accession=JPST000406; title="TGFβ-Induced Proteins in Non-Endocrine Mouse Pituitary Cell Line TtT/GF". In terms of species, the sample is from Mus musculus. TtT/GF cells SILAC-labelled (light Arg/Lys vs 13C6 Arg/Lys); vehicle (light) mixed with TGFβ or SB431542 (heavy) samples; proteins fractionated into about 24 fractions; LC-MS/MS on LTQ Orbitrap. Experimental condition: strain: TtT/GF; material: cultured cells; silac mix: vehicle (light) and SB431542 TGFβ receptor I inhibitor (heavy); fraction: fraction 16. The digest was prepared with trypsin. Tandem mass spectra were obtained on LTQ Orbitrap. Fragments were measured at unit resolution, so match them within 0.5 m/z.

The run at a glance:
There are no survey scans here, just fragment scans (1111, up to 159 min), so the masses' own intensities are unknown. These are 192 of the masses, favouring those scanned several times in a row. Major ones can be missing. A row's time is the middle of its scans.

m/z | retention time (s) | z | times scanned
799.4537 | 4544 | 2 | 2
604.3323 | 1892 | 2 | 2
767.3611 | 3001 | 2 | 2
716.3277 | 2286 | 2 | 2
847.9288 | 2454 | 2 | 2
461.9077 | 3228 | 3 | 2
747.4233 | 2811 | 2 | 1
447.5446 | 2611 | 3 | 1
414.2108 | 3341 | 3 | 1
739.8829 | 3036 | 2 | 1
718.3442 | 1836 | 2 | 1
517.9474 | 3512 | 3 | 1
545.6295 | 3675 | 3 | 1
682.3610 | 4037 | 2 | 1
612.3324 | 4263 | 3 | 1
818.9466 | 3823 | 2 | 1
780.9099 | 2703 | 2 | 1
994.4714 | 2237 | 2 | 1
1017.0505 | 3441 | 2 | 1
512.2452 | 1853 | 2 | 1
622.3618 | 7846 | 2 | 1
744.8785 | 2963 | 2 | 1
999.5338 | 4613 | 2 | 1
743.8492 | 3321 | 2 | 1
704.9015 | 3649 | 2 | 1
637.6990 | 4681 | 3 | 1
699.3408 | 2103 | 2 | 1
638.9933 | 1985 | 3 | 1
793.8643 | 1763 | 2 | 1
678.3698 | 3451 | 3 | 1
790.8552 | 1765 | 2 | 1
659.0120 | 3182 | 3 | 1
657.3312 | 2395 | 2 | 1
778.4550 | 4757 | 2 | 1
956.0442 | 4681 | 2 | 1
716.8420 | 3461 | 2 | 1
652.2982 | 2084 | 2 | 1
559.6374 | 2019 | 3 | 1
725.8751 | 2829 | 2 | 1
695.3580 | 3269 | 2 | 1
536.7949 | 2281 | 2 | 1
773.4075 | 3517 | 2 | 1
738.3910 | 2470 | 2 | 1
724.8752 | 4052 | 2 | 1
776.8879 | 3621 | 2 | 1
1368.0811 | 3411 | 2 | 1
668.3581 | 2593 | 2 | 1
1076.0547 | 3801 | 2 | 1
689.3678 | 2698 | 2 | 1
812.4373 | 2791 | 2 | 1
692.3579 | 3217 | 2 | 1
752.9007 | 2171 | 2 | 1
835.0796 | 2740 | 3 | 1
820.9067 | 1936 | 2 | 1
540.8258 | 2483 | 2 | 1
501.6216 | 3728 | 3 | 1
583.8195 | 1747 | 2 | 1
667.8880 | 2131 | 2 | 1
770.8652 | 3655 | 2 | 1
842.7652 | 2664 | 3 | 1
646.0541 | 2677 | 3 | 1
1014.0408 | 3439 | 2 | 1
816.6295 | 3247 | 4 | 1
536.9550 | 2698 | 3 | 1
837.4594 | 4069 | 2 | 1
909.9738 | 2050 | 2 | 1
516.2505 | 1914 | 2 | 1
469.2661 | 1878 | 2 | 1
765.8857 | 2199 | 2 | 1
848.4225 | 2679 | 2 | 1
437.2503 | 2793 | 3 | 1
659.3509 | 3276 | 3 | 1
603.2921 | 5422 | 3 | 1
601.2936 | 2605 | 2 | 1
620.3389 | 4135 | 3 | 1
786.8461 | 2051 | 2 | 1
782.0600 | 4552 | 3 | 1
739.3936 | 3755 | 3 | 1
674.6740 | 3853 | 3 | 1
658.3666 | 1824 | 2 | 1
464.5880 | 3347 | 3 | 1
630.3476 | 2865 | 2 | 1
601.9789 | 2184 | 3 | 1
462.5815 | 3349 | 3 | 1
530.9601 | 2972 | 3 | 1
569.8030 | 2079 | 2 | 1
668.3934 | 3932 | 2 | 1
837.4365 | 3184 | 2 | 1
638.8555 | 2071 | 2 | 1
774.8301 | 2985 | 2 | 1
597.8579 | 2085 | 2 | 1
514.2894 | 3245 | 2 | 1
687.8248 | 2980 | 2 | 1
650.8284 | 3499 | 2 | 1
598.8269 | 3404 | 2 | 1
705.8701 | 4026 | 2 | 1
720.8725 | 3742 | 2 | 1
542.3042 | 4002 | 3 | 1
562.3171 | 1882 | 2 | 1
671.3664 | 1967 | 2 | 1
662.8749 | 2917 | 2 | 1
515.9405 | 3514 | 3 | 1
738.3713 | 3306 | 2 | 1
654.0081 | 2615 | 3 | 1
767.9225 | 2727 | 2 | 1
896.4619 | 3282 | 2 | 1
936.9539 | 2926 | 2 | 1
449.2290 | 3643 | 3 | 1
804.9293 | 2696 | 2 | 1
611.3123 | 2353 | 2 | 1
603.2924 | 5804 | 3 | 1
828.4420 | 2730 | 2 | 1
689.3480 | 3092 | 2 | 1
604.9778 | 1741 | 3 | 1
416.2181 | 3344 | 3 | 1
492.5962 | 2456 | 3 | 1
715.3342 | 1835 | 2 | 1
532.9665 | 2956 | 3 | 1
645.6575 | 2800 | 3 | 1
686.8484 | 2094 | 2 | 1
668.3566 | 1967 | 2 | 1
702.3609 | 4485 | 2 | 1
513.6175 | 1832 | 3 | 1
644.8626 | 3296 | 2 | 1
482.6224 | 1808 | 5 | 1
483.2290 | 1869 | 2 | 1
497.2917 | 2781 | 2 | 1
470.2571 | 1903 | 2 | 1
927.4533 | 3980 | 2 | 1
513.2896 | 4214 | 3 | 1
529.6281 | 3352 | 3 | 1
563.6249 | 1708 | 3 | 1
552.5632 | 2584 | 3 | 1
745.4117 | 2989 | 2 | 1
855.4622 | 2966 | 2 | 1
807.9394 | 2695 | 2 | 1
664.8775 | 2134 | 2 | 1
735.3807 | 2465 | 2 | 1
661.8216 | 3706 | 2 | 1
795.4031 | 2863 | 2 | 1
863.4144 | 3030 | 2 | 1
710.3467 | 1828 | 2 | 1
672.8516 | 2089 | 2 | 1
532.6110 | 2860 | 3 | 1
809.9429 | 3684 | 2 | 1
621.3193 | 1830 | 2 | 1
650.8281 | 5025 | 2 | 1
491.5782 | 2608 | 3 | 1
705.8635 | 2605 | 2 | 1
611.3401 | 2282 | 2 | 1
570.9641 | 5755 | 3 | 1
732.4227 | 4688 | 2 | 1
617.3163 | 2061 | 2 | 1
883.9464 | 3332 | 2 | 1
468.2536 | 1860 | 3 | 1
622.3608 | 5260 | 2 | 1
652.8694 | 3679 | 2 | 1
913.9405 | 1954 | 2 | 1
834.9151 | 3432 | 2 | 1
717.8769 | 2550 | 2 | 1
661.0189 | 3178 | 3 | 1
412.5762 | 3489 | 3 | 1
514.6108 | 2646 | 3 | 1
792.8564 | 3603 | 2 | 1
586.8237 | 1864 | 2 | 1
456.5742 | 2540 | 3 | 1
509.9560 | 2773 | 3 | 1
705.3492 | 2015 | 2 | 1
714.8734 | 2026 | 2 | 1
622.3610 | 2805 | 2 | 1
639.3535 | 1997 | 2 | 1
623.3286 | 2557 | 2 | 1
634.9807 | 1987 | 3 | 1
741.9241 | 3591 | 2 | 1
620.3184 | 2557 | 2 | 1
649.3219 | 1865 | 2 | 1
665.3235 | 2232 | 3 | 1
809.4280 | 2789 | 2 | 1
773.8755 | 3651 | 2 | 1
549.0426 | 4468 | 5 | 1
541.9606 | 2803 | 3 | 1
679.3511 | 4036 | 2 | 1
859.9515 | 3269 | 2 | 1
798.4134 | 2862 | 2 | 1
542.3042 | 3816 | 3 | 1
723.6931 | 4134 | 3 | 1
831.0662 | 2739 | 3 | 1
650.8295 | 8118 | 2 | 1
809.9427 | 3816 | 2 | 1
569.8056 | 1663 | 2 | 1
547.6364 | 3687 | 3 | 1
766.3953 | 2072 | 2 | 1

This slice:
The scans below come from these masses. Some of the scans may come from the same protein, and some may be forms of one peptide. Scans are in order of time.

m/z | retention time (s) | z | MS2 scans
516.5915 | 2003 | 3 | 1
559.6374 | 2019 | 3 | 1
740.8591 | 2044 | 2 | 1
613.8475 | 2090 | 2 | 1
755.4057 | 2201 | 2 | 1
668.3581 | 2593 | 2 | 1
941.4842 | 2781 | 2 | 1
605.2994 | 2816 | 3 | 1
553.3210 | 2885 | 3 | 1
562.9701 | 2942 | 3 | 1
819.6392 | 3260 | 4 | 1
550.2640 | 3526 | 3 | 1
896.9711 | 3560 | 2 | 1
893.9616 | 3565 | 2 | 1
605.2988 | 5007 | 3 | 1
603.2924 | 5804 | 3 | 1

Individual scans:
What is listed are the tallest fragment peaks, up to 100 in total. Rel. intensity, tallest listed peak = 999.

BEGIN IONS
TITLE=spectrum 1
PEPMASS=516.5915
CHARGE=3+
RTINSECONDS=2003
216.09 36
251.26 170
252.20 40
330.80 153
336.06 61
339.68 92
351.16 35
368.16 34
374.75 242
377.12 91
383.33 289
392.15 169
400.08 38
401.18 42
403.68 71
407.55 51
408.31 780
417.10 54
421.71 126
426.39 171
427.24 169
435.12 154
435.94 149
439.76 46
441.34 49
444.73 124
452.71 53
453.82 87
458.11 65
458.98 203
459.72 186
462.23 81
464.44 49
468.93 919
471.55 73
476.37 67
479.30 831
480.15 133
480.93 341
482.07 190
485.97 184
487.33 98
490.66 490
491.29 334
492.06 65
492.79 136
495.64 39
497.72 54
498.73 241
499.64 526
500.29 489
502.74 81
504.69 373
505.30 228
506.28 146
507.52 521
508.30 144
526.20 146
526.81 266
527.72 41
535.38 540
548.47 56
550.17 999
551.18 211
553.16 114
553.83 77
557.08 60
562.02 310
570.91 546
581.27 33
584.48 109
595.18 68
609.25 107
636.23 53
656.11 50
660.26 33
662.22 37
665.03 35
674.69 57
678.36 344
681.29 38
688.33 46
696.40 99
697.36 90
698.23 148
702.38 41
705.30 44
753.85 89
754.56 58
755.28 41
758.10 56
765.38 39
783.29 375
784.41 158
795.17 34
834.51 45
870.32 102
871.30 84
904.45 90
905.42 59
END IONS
Putative IDs: {"GPHAASDFSQAAPTGK(+6)": "very high, 99%"}
Ions assigned: 339.68 -> y7^2+, 383.33 -> y8^2+ or b8-H2O^2+, 392.15 -> b8^2+, 408.31 -> y4, 462.23 -> y5-NH3, 479.30 -> y5, 480.15 -> y5 isotope, 490.66 -> b10-H2O^2+, 499.64 -> b10^2+, 526.20 -> b11-H2O^2+, 535.38 -> b11^2+, 550.17 -> y6, 551.18 -> y6 isotope, 570.91 -> b12^2+, 636.23 -> b7, 678.36 -> y7, 698.23 -> b15^2+, 765.38 -> y8, 783.29 -> b8, 784.41 -> b8 isotope, 870.32 -> b9

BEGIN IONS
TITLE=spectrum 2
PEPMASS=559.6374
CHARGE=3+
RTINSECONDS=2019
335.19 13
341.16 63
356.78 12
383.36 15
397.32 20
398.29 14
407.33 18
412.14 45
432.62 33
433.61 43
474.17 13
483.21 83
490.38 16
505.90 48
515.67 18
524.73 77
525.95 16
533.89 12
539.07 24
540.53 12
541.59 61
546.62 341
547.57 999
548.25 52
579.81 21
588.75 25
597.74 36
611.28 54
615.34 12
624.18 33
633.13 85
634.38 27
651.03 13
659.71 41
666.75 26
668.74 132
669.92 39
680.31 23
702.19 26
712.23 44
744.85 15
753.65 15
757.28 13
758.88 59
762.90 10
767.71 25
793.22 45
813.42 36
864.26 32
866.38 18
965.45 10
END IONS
Putative IDs: {"AALAHSEIATTQAASTK(+6)": "very high, 99%"}
Ions assigned: 341.16 -> y3, 397.32 -> b8^2+, 412.14 -> y4, 432.62 -> b9^2+, 483.21 -> y5, 524.73 -> b11-H2O^2+, 588.75 -> b12-H2O^2+, 597.74 -> b12^2+, 611.28 -> y6, 633.13 -> b13^2+, 668.74 -> b14^2+, 680.31 -> b7, 813.42 -> y8, 965.45 -> b10

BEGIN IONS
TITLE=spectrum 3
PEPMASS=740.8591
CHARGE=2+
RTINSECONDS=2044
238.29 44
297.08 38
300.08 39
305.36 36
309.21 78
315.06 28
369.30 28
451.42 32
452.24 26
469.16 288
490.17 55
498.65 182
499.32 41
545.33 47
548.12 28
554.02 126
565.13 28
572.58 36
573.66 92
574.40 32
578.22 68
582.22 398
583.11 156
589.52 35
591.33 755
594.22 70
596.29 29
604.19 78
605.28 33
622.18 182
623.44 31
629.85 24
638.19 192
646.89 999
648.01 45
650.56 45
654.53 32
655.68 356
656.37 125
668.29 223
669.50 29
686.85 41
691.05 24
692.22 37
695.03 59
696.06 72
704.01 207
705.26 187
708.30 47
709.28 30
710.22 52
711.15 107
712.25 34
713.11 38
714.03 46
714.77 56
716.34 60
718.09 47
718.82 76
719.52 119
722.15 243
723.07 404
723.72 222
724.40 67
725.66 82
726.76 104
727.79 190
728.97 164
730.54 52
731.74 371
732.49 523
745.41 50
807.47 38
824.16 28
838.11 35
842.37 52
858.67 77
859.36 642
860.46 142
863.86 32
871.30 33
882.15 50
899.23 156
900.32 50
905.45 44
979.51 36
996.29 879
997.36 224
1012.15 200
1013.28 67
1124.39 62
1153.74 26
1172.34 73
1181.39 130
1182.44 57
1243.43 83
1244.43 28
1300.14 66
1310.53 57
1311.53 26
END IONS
Putative IDs: {"AVEGQHNYLC(cam)AGR(+6)": "very high, 99%"}
Ions assigned: 300.08 -> b3, 309.21 -> y3, 469.16 -> y4, 498.65 -> y8^2+, 582.22 -> y5, 583.11 -> y5 isotope, 591.33 -> y10^2+, 594.22 -> a6, 604.19 -> b6-H2O, 622.18 -> b6, 646.89 -> y11-H2O^2+, 655.68 -> y11^2+, 705.26 -> y12^2+, 731.74 -> prec-H2O^2+, 842.37 -> y7-NH3, 859.36 -> y7, 860.46 -> y7 isotope, 871.30 -> a8, 899.23 -> b8, 900.32 -> b8 isotope, 996.29 -> y8, 997.36 -> y8 isotope, 1124.39 -> y9, 1172.34 -> b10, 1181.39 -> y10, 1182.44 -> y10 isotope, 1243.43 -> b11, 1244.43 -> b11 isotope, 1310.53 -> y11, 1311.53 -> y11 isotope

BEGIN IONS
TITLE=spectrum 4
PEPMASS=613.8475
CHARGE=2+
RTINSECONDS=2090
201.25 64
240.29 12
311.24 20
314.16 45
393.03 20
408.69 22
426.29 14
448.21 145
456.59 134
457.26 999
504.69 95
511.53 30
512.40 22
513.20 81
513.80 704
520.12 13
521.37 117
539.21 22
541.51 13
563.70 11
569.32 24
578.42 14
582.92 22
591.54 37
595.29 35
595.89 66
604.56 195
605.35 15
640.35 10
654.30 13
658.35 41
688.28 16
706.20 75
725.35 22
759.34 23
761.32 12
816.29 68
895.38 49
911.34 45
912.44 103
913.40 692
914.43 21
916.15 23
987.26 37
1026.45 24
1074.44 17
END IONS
Putative IDs: {"AELPGTHPLASK(+6)": "very high, 99%"}
Ions assigned: 311.24 -> y3, 314.16 -> b3, 393.03 -> b4-H2O, 408.69 -> y8^2+, 448.21 -> y9-H2O^2+, 457.26 -> y9^2+, 504.69 -> y10-H2O^2+, 513.80 -> y10^2+, 521.37 -> y5, 604.56 -> prec-H2O^2+, 658.35 -> y6, 688.28 -> b7-H2O, 706.20 -> b7, 759.34 -> y7, 816.29 -> y8, 895.38 -> y9-H2O, 913.40 -> y9, 914.43 -> y9 isotope, 987.26 -> b10, 1026.45 -> y10, 1074.44 -> b11

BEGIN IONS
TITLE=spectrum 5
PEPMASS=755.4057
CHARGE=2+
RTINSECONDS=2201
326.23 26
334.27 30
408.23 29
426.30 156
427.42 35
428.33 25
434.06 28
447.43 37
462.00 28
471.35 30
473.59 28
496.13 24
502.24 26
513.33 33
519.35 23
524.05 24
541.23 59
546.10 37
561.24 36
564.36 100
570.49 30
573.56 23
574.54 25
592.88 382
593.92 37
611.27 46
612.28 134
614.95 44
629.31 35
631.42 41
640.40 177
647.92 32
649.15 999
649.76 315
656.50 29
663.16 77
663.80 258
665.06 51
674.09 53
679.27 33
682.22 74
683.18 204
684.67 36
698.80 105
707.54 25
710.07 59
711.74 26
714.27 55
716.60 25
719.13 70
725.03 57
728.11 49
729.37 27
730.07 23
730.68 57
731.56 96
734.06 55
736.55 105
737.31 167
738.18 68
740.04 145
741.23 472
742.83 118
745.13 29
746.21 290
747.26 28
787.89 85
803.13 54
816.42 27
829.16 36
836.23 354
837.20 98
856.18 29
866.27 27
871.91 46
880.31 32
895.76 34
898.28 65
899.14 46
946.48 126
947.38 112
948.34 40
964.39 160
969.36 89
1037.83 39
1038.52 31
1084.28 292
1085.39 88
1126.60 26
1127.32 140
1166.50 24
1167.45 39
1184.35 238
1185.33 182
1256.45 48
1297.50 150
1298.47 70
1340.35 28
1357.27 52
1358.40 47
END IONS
Putative IDs: {"IVIGYQSHADTATK(+6)": "very high, 99%"}
Ions assigned: 426.30 -> y4, 427.42 -> y4 isotope, 524.05 -> y5-NH3, 541.23 -> y5, 546.10 -> b5, 564.36 -> y10^2+, 592.88 -> y11^2+, 612.28 -> y6, 640.40 -> y12-H2O^2+, 649.15 -> y12^2+, 674.09 -> b6, 698.80 -> y13^2+, 746.21 -> prec-H2O^2+, 836.23 -> y8, 837.20 -> y8 isotope, 880.31 -> b8-H2O, 898.28 -> b8, 899.14 -> b8 isotope, 964.39 -> y9, 969.36 -> b9, 1084.28 -> b10, 1085.39 -> b10 isotope, 1127.32 -> y10, 1184.35 -> y11, 1256.45 -> b12, 1297.50 -> y12, 1298.47 -> y12 isotope

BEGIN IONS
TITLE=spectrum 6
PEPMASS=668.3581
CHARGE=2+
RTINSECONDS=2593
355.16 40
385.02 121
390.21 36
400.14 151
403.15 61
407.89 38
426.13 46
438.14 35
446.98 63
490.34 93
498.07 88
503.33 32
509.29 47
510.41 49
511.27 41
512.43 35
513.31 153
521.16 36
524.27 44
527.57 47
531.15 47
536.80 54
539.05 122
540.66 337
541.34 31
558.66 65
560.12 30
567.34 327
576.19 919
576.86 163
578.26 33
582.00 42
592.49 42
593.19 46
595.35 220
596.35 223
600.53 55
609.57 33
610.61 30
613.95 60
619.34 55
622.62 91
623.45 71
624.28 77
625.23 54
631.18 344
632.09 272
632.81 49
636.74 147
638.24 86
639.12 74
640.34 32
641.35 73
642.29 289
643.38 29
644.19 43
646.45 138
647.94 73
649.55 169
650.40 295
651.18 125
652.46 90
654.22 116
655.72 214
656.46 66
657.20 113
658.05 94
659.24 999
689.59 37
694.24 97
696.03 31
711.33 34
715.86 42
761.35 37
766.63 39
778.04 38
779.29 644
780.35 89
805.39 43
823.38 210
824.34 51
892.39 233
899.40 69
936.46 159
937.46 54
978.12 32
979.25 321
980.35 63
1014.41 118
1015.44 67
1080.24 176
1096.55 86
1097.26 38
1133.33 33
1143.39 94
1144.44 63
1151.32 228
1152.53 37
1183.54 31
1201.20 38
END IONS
Putative IDs: {"AIATSLHEIC(cam)SK(+6)": "very high, 99%"}
Ions assigned: 400.14 -> y3, 426.13 -> b5-H2O, 490.34 -> y8^2+, 513.31 -> y4, 540.66 -> y9^2+, 567.34 -> y10-H2O^2+, 576.19 -> y10^2+, 642.29 -> y5, 643.38 -> y5 isotope, 659.24 -> prec-H2O^2+, 694.24 -> b7, 761.35 -> y6-H2O, 779.29 -> y6, 780.35 -> y6 isotope, 805.39 -> b8-H2O, 823.38 -> b8, 824.34 -> b8 isotope, 892.39 -> y7, 936.46 -> b9, 937.46 -> b9 isotope, 979.25 -> y8, 980.35 -> y8 isotope, 1096.55 -> b10, 1183.54 -> b11

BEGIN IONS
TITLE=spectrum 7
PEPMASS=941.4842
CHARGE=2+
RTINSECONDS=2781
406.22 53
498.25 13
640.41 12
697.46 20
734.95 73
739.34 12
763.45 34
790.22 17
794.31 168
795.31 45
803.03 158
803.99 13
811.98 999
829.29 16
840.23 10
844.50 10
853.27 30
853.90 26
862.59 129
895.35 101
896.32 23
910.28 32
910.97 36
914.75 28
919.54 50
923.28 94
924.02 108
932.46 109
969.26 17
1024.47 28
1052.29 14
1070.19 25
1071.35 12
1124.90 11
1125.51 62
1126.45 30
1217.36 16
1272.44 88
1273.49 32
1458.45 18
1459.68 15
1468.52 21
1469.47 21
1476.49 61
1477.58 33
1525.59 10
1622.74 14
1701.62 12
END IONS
Putative IDs: {"GTTPGPVFTETPGPHPQR(+6)": "very high, 99%"}
Ions assigned: 406.22 -> y3, 734.95 -> y13^2+, 763.45 -> y14^2+, 794.31 -> y7, 795.31 -> y7 isotope, 803.03 -> y15-H2O^2+, 811.98 -> y15^2+, 853.27 -> y16-H2O^2+, 862.59 -> y16^2+, 895.35 -> y8, 896.32 -> y8 isotope, 932.46 -> prec-H2O^2+, 1024.47 -> y9, 1125.51 -> y10, 1126.45 -> y10 isotope, 1272.44 -> y11, 1273.49 -> y11 isotope, 1468.52 -> y13, 1469.47 -> y13 isotope, 1476.49 -> b15, 1477.58 -> b15 isotope

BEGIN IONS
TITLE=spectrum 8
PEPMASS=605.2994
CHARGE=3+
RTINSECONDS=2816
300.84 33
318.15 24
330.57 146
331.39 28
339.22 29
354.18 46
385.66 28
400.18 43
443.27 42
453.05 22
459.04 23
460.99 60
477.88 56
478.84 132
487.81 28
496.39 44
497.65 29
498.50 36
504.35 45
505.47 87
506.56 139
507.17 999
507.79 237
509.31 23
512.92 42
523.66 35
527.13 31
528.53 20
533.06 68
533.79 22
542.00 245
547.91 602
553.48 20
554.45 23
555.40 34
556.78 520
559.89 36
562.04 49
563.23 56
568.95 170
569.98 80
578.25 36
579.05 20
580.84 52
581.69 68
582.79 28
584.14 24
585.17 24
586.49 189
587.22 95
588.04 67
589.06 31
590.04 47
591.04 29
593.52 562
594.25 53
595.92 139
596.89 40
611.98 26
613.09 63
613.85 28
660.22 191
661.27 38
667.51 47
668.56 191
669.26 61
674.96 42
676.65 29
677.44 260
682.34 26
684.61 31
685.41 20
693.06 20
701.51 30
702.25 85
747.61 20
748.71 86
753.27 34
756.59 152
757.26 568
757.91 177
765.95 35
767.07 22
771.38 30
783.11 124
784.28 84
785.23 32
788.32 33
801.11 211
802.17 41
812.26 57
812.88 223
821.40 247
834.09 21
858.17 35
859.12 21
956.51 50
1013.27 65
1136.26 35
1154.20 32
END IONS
Putative IDs: {"GDQC(cam)QLVGPAQPSHWK(+6)": "very high, 99%"}
Ions assigned: 339.22 -> y2, 507.17 -> y9^2+, 547.91 -> y14^3+ or y10-H2O^2+, 556.78 -> y10^2+, 563.23 -> y4, 568.95 -> b11-H2O^2+, 586.49 -> y15^3+, 660.22 -> y5, 661.27 -> y5 isotope, 668.56 -> y12-H2O^2+, 677.44 -> y12^2+, 702.25 -> b6, 757.26 -> y13^2+, 788.32 -> y6, 801.11 -> b7, 802.17 -> b7 isotope, 821.40 -> y14^2+, 956.51 -> y8

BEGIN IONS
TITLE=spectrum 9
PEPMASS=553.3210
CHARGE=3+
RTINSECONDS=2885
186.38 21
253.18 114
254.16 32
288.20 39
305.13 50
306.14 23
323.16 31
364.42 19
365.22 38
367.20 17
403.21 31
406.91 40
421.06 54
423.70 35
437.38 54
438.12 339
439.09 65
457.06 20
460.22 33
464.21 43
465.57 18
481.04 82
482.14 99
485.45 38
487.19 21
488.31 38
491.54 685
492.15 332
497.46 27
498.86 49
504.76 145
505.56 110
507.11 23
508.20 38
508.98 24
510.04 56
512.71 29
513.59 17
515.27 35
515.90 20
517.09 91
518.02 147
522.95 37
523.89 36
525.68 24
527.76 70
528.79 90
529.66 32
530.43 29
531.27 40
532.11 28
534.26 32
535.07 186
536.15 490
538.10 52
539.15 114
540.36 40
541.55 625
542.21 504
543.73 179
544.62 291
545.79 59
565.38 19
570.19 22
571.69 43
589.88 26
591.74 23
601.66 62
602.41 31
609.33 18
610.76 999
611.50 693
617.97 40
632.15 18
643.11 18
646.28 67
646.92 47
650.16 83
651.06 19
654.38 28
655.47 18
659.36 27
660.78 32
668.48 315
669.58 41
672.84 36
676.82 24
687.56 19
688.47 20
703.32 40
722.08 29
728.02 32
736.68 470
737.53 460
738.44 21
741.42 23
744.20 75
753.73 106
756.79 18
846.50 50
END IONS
Putative IDs: {"GQHDPDR(+6)PIGVLLTK(+6)": "very high, 99%"}
Ions assigned: 323.16 -> b3, 438.12 -> b4, 439.09 -> b4 isotope, 491.54 -> y13^3+, 504.76 -> y9^2+, 517.09 -> b5-H2O, 518.02 -> b5-NH3, 535.07 -> b5, 610.76 -> y11^2+, 650.16 -> b6, 651.06 -> b6 isotope, 668.48 -> y12^2+, 736.68 -> y13^2+, 753.73 -> b14^2+, 846.50 -> y8

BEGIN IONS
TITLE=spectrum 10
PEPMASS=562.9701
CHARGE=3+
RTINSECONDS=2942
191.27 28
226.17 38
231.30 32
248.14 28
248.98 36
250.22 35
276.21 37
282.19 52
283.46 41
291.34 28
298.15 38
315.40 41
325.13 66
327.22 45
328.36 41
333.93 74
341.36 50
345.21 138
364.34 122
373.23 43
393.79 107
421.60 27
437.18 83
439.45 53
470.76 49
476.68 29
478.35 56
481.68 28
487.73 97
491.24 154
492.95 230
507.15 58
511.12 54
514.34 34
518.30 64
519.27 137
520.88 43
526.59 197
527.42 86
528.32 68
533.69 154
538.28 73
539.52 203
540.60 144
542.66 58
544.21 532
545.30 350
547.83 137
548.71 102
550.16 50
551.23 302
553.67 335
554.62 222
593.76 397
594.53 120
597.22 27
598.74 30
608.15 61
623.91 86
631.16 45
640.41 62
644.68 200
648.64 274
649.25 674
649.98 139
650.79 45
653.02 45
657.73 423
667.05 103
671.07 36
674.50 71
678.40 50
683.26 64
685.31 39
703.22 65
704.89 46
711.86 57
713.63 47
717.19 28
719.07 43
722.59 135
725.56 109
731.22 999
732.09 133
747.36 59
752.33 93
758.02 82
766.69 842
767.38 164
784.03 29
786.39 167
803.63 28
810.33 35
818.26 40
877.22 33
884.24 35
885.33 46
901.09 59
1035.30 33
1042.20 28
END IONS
Putative IDs: {"GPAFQSDVVHPASLQK(+6)": "very high, 99%"}
Ions assigned: 226.17 -> b3, 345.21 -> a4, 373.23 -> b4, 393.79 -> y7^2+, 492.95 -> y9^2+, 544.21 -> y15^3+, 593.76 -> y11^2+, 649.25 -> y6, 657.73 -> y12^2+, 685.31 -> b7-H2O, 703.22 -> b7, 722.59 -> y13-H2O^2+, 731.22 -> y13^2+, 758.02 -> y14-H2O^2+, 766.69 -> y14^2+, 786.39 -> y7

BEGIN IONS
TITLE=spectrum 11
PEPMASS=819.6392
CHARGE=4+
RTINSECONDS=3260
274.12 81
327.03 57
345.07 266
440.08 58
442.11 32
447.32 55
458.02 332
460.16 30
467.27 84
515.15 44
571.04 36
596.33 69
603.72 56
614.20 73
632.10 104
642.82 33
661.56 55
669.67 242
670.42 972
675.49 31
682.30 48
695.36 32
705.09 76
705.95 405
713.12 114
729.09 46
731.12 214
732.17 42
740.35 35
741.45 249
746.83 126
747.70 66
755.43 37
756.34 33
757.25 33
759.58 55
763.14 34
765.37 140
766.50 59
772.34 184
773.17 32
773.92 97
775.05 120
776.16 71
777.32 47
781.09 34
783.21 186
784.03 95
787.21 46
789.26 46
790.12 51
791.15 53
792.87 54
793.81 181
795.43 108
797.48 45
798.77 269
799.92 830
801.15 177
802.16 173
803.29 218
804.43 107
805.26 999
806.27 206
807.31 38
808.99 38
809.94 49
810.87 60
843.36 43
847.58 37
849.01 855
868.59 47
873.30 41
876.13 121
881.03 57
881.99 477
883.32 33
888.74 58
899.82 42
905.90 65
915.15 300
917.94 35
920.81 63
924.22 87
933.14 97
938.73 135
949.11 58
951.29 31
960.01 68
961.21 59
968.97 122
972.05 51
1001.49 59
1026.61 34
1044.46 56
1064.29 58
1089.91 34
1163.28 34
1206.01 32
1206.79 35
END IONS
Putative IDs: {"GSETSAVVTEEDDDDEDAAPPVIAPR(+6)PDHTK(+6)": "very high, 99%"}
Ions assigned: 274.12 -> b3, 467.27 -> y8^2+, 632.10 -> b7, 670.42 -> y12^2+, 705.95 -> y13^2+, 731.12 -> b8, 732.17 -> b8 isotope, 741.45 -> y14^2+, 765.37 -> y6, 766.50 -> y6 isotope, 798.77 -> y15^2+, 849.01 -> y23^3+, 881.99 -> y24^3+, 915.15 -> y25^3+, 968.97 -> b19^2+

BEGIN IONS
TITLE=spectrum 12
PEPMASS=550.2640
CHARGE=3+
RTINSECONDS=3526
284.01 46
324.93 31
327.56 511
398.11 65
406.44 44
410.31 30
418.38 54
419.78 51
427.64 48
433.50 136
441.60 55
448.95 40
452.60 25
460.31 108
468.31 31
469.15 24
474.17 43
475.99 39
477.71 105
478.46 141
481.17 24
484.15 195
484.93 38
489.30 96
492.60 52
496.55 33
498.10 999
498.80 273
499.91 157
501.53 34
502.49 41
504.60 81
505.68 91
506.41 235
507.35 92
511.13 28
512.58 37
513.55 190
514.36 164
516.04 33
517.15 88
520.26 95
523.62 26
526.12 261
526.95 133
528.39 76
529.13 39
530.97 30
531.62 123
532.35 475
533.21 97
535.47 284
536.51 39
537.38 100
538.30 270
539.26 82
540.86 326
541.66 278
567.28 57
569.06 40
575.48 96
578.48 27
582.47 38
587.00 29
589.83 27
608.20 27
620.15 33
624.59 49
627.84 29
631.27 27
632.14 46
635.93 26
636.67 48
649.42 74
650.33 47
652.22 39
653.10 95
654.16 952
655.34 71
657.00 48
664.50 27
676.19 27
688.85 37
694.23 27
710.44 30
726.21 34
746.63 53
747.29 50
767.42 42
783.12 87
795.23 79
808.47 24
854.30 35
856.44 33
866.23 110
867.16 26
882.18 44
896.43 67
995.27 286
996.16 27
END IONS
Putative IDs: {"GVC(cam)HIPMAEPFC(cam)PK(+6)": "high, 95%"}
Ions assigned: 327.56 -> y5^2+, 433.50 -> b8^2+, 489.30 -> b9-H2O^2+, 498.10 -> b9^2+, 567.28 -> b5, 654.16 -> y5, 655.34 -> y5 isotope, 783.12 -> y6, 795.23 -> b7, 854.30 -> y7, 866.23 -> b8, 867.16 -> b8 isotope, 995.27 -> b9, 996.16 -> b9 isotope

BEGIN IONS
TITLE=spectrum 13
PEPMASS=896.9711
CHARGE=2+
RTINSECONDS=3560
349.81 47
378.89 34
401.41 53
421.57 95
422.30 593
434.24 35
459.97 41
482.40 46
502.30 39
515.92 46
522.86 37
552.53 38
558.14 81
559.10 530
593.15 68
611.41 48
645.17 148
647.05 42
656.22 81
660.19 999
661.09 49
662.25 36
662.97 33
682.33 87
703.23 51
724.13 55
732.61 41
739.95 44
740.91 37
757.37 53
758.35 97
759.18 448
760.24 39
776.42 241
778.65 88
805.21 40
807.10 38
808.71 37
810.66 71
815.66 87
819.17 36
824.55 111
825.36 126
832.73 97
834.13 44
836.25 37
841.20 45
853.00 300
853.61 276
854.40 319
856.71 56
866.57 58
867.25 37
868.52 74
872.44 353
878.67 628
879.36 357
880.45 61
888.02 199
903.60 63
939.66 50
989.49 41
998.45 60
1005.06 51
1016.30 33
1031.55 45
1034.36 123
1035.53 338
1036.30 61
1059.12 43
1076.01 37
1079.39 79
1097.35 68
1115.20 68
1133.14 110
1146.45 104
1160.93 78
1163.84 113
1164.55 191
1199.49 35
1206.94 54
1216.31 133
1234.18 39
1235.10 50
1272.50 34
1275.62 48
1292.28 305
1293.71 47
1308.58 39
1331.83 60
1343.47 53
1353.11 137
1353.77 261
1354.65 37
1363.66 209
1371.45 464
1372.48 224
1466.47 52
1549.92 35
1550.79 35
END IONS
Putative IDs: {"GALSTAQEYLVTHPSGR(+6)": "very high, 99%"}
Ions assigned: 422.30 -> y4, 559.10 -> y5, 660.19 -> y6, 661.09 -> y6 isotope, 682.33 -> y12^2+, 758.35 -> b8, 759.18 -> y7, 760.24 -> y7 isotope, 776.42 -> y14^2+, 832.73 -> y15^2+, 872.44 -> y8, 888.02 -> prec-H2O^2+, 1016.30 -> b10-H2O, 1034.36 -> b10, 1035.53 -> y9, 1146.45 -> y10-H2O, 1164.55 -> y10, 1216.31 -> b12-H2O, 1292.28 -> y11, 1363.66 -> y12, 1371.45 -> b13, 1372.48 -> b13 isotope

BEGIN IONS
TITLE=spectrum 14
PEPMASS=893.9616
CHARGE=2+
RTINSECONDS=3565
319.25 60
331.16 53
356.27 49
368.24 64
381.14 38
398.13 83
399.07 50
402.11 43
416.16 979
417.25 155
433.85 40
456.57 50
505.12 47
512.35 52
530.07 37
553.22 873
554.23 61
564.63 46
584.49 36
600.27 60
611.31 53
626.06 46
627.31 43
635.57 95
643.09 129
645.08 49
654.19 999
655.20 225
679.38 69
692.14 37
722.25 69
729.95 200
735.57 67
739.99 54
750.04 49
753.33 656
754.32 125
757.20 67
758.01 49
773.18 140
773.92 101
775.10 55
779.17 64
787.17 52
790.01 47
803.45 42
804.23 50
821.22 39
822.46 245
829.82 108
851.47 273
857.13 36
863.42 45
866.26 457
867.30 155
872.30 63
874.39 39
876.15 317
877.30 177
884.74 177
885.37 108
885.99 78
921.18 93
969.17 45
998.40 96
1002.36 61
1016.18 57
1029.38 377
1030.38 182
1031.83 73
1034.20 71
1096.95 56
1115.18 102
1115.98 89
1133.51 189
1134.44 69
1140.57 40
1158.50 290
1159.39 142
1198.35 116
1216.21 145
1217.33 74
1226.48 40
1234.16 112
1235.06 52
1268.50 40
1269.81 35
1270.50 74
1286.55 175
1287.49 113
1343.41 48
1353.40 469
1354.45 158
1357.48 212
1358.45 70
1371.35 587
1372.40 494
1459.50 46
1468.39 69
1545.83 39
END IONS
Against scan 13, the neutral mass is about 6.02 Da lighter. Moved by the same mass: that scan's y4 to 416.16, y5 to 553.22, y6 to 654.19, y7 to 753.33, y8 to 866.26.
Putative IDs: {"GALSTAQEYLVTHPSGR": "very high, 99%"}
Ions assigned: 398.13 -> y4-H2O, 402.11 -> a5, 416.16 -> y4, 417.25 -> y4 isotope, 553.22 -> y5, 554.23 -> y5 isotope, 611.31 -> b7-H2O, 654.19 -> y6, 655.20 -> y6 isotope, 679.38 -> y12^2+, 729.95 -> y13^2+, 753.33 -> y7, 754.32 -> y7 isotope, 829.82 -> y15^2+, 866.26 -> y8, 867.30 -> y8 isotope, 884.74 -> prec-H2O^2+, 1029.38 -> y9, 1030.38 -> y9 isotope, 1133.51 -> b11, 1134.44 -> b11 isotope, 1140.57 -> y10-H2O, 1158.50 -> y10, 1159.39 -> y10 isotope, 1268.50 -> y11-H2O, 1286.55 -> y11, 1287.49 -> y11 isotope, 1357.48 -> y12, 1358.45 -> y12 isotope

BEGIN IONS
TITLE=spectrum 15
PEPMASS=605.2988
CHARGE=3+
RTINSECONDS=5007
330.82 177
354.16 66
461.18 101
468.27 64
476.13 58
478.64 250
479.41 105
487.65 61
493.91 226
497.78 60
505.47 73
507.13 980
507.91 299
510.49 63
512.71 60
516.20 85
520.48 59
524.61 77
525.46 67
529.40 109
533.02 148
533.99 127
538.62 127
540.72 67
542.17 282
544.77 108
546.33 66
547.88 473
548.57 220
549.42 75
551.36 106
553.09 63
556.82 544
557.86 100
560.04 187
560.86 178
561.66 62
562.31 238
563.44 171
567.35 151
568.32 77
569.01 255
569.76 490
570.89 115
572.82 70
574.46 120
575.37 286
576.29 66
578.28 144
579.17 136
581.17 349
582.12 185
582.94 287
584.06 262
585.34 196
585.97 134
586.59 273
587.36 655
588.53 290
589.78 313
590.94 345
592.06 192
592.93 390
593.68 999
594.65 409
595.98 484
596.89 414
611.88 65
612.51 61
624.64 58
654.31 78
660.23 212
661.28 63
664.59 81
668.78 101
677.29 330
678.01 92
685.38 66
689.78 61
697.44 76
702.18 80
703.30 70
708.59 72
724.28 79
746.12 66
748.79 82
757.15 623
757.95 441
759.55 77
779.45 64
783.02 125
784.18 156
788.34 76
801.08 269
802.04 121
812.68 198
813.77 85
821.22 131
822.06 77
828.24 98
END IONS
Same precursor as scan 8, but 37 min later. Recurring here: that scan's b6, y5, y6, y9^2+, y10^2+, y12^2+ and y13^2+.
Putative IDs: {"GDQC(cam)QLVGPAQPSHWK(+6)": "very high, 99%"}
Ions assigned: 461.18 -> b4, 476.13 -> y3, 507.13 -> y9^2+, 556.82 -> y10^2+, 660.23 -> y5, 661.28 -> y5 isotope, 677.29 -> y12^2+, 702.18 -> b6, 757.15 -> y13^2+, 788.34 -> y6

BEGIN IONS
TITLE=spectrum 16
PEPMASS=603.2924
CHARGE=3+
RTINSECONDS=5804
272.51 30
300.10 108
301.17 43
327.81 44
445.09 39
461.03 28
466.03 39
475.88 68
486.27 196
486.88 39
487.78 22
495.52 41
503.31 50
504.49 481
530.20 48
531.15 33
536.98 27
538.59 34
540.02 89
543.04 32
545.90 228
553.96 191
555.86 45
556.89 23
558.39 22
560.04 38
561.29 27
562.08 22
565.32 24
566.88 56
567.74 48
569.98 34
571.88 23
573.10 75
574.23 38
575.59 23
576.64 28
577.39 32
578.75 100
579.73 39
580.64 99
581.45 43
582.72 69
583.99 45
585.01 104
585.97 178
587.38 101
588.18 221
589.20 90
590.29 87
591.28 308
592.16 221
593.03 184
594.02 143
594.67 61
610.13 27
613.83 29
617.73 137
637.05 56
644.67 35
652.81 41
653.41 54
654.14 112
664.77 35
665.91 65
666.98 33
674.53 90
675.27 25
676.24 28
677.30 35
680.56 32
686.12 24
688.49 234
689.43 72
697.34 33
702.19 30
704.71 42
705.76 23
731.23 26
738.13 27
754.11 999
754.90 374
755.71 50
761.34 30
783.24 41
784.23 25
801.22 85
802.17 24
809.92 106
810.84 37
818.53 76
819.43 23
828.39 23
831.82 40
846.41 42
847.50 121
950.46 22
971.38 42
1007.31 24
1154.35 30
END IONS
Relative to scan 15, the neutral mass is about 6.02 Da lighter. Recurring here: scan 15's b6. Moved by the same mass, divided by the ion's charge: that scan's y5 to 654.14, y9^2+ to 504.49, y10^2+ to 553.96, y12^2+ to 674.53, y13^2+ to 754.11.
Putative IDs: {"GDQC(cam)QLVGPAQPSHWK": "very high, 99%"}
Ions assigned: 504.49 -> y9^2+, 553.96 -> y10^2+, 654.14 -> y5, 674.53 -> y12^2+, 702.19 -> b6, 754.11 -> y13^2+, 801.22 -> b7, 802.17 -> b7 isotope, 950.46 -> y8

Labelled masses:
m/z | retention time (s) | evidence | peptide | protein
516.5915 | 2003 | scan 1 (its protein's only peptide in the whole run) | GPHAASDFSQAAPTGK(+6) | Maged1 (rests on one peptide)
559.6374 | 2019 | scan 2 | AALAHSEIATTQAASTK(+6) | Plec
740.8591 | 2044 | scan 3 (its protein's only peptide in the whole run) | AVEGQHNYLC(cam)AGR(+6) | Nr3c1 (rests on one peptide)
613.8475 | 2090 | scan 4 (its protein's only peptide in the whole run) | AELPGTHPLASK(+6) | Umps (rests on one peptide)
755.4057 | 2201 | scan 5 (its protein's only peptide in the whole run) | IVIGYQSHADTATK(+6) | Eif4e (rests on one peptide)
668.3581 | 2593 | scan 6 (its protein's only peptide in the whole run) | AIATSLHEIC(cam)SK(+6) | Apbb2 (rests on one peptide)
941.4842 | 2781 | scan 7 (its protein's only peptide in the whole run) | GTTPGPVFTETPGPHPQR(+6) | Ripk3 (rests on one peptide)
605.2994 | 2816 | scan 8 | GDQC(cam)QLVGPAQPSHWK(+6) | Plec
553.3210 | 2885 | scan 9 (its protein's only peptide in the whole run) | GQHDPDR(+6)PIGVLLTK(+6) | Tjp2 (rests on one peptide)
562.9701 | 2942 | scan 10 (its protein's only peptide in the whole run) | GPAFQSDVVHPASLQK(+6) | Atg2b (rests on one peptide)
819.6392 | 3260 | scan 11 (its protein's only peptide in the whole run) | GSETSAVVTEEDDDDEDAAPPVIAPR(+6)PDHTK(+6) | Pak2 (rests on one peptide)
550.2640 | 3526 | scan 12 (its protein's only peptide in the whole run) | GVC(cam)HIPMAEPFC(cam)PK(+6) | Mtap (rests on one peptide)
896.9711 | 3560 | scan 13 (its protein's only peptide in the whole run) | GALSTAQEYLVTHPSGR(+6) | Avil (rests on one peptide)
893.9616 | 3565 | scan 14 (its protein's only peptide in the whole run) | GALSTAQEYLVTHPSGR | Avil (rests on one peptide)
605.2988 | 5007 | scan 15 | GDQC(cam)QLVGPAQPSHWK(+6) | Plec
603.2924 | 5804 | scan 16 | GDQC(cam)QLVGPAQPSHWK | Plec

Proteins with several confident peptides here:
- Scans 2, 8, 15 and 16: 2 peptides of Plectin (Plec, Q9QXS1). These scans cover residues 970-985 and 2752-2768 of its 4691 residues.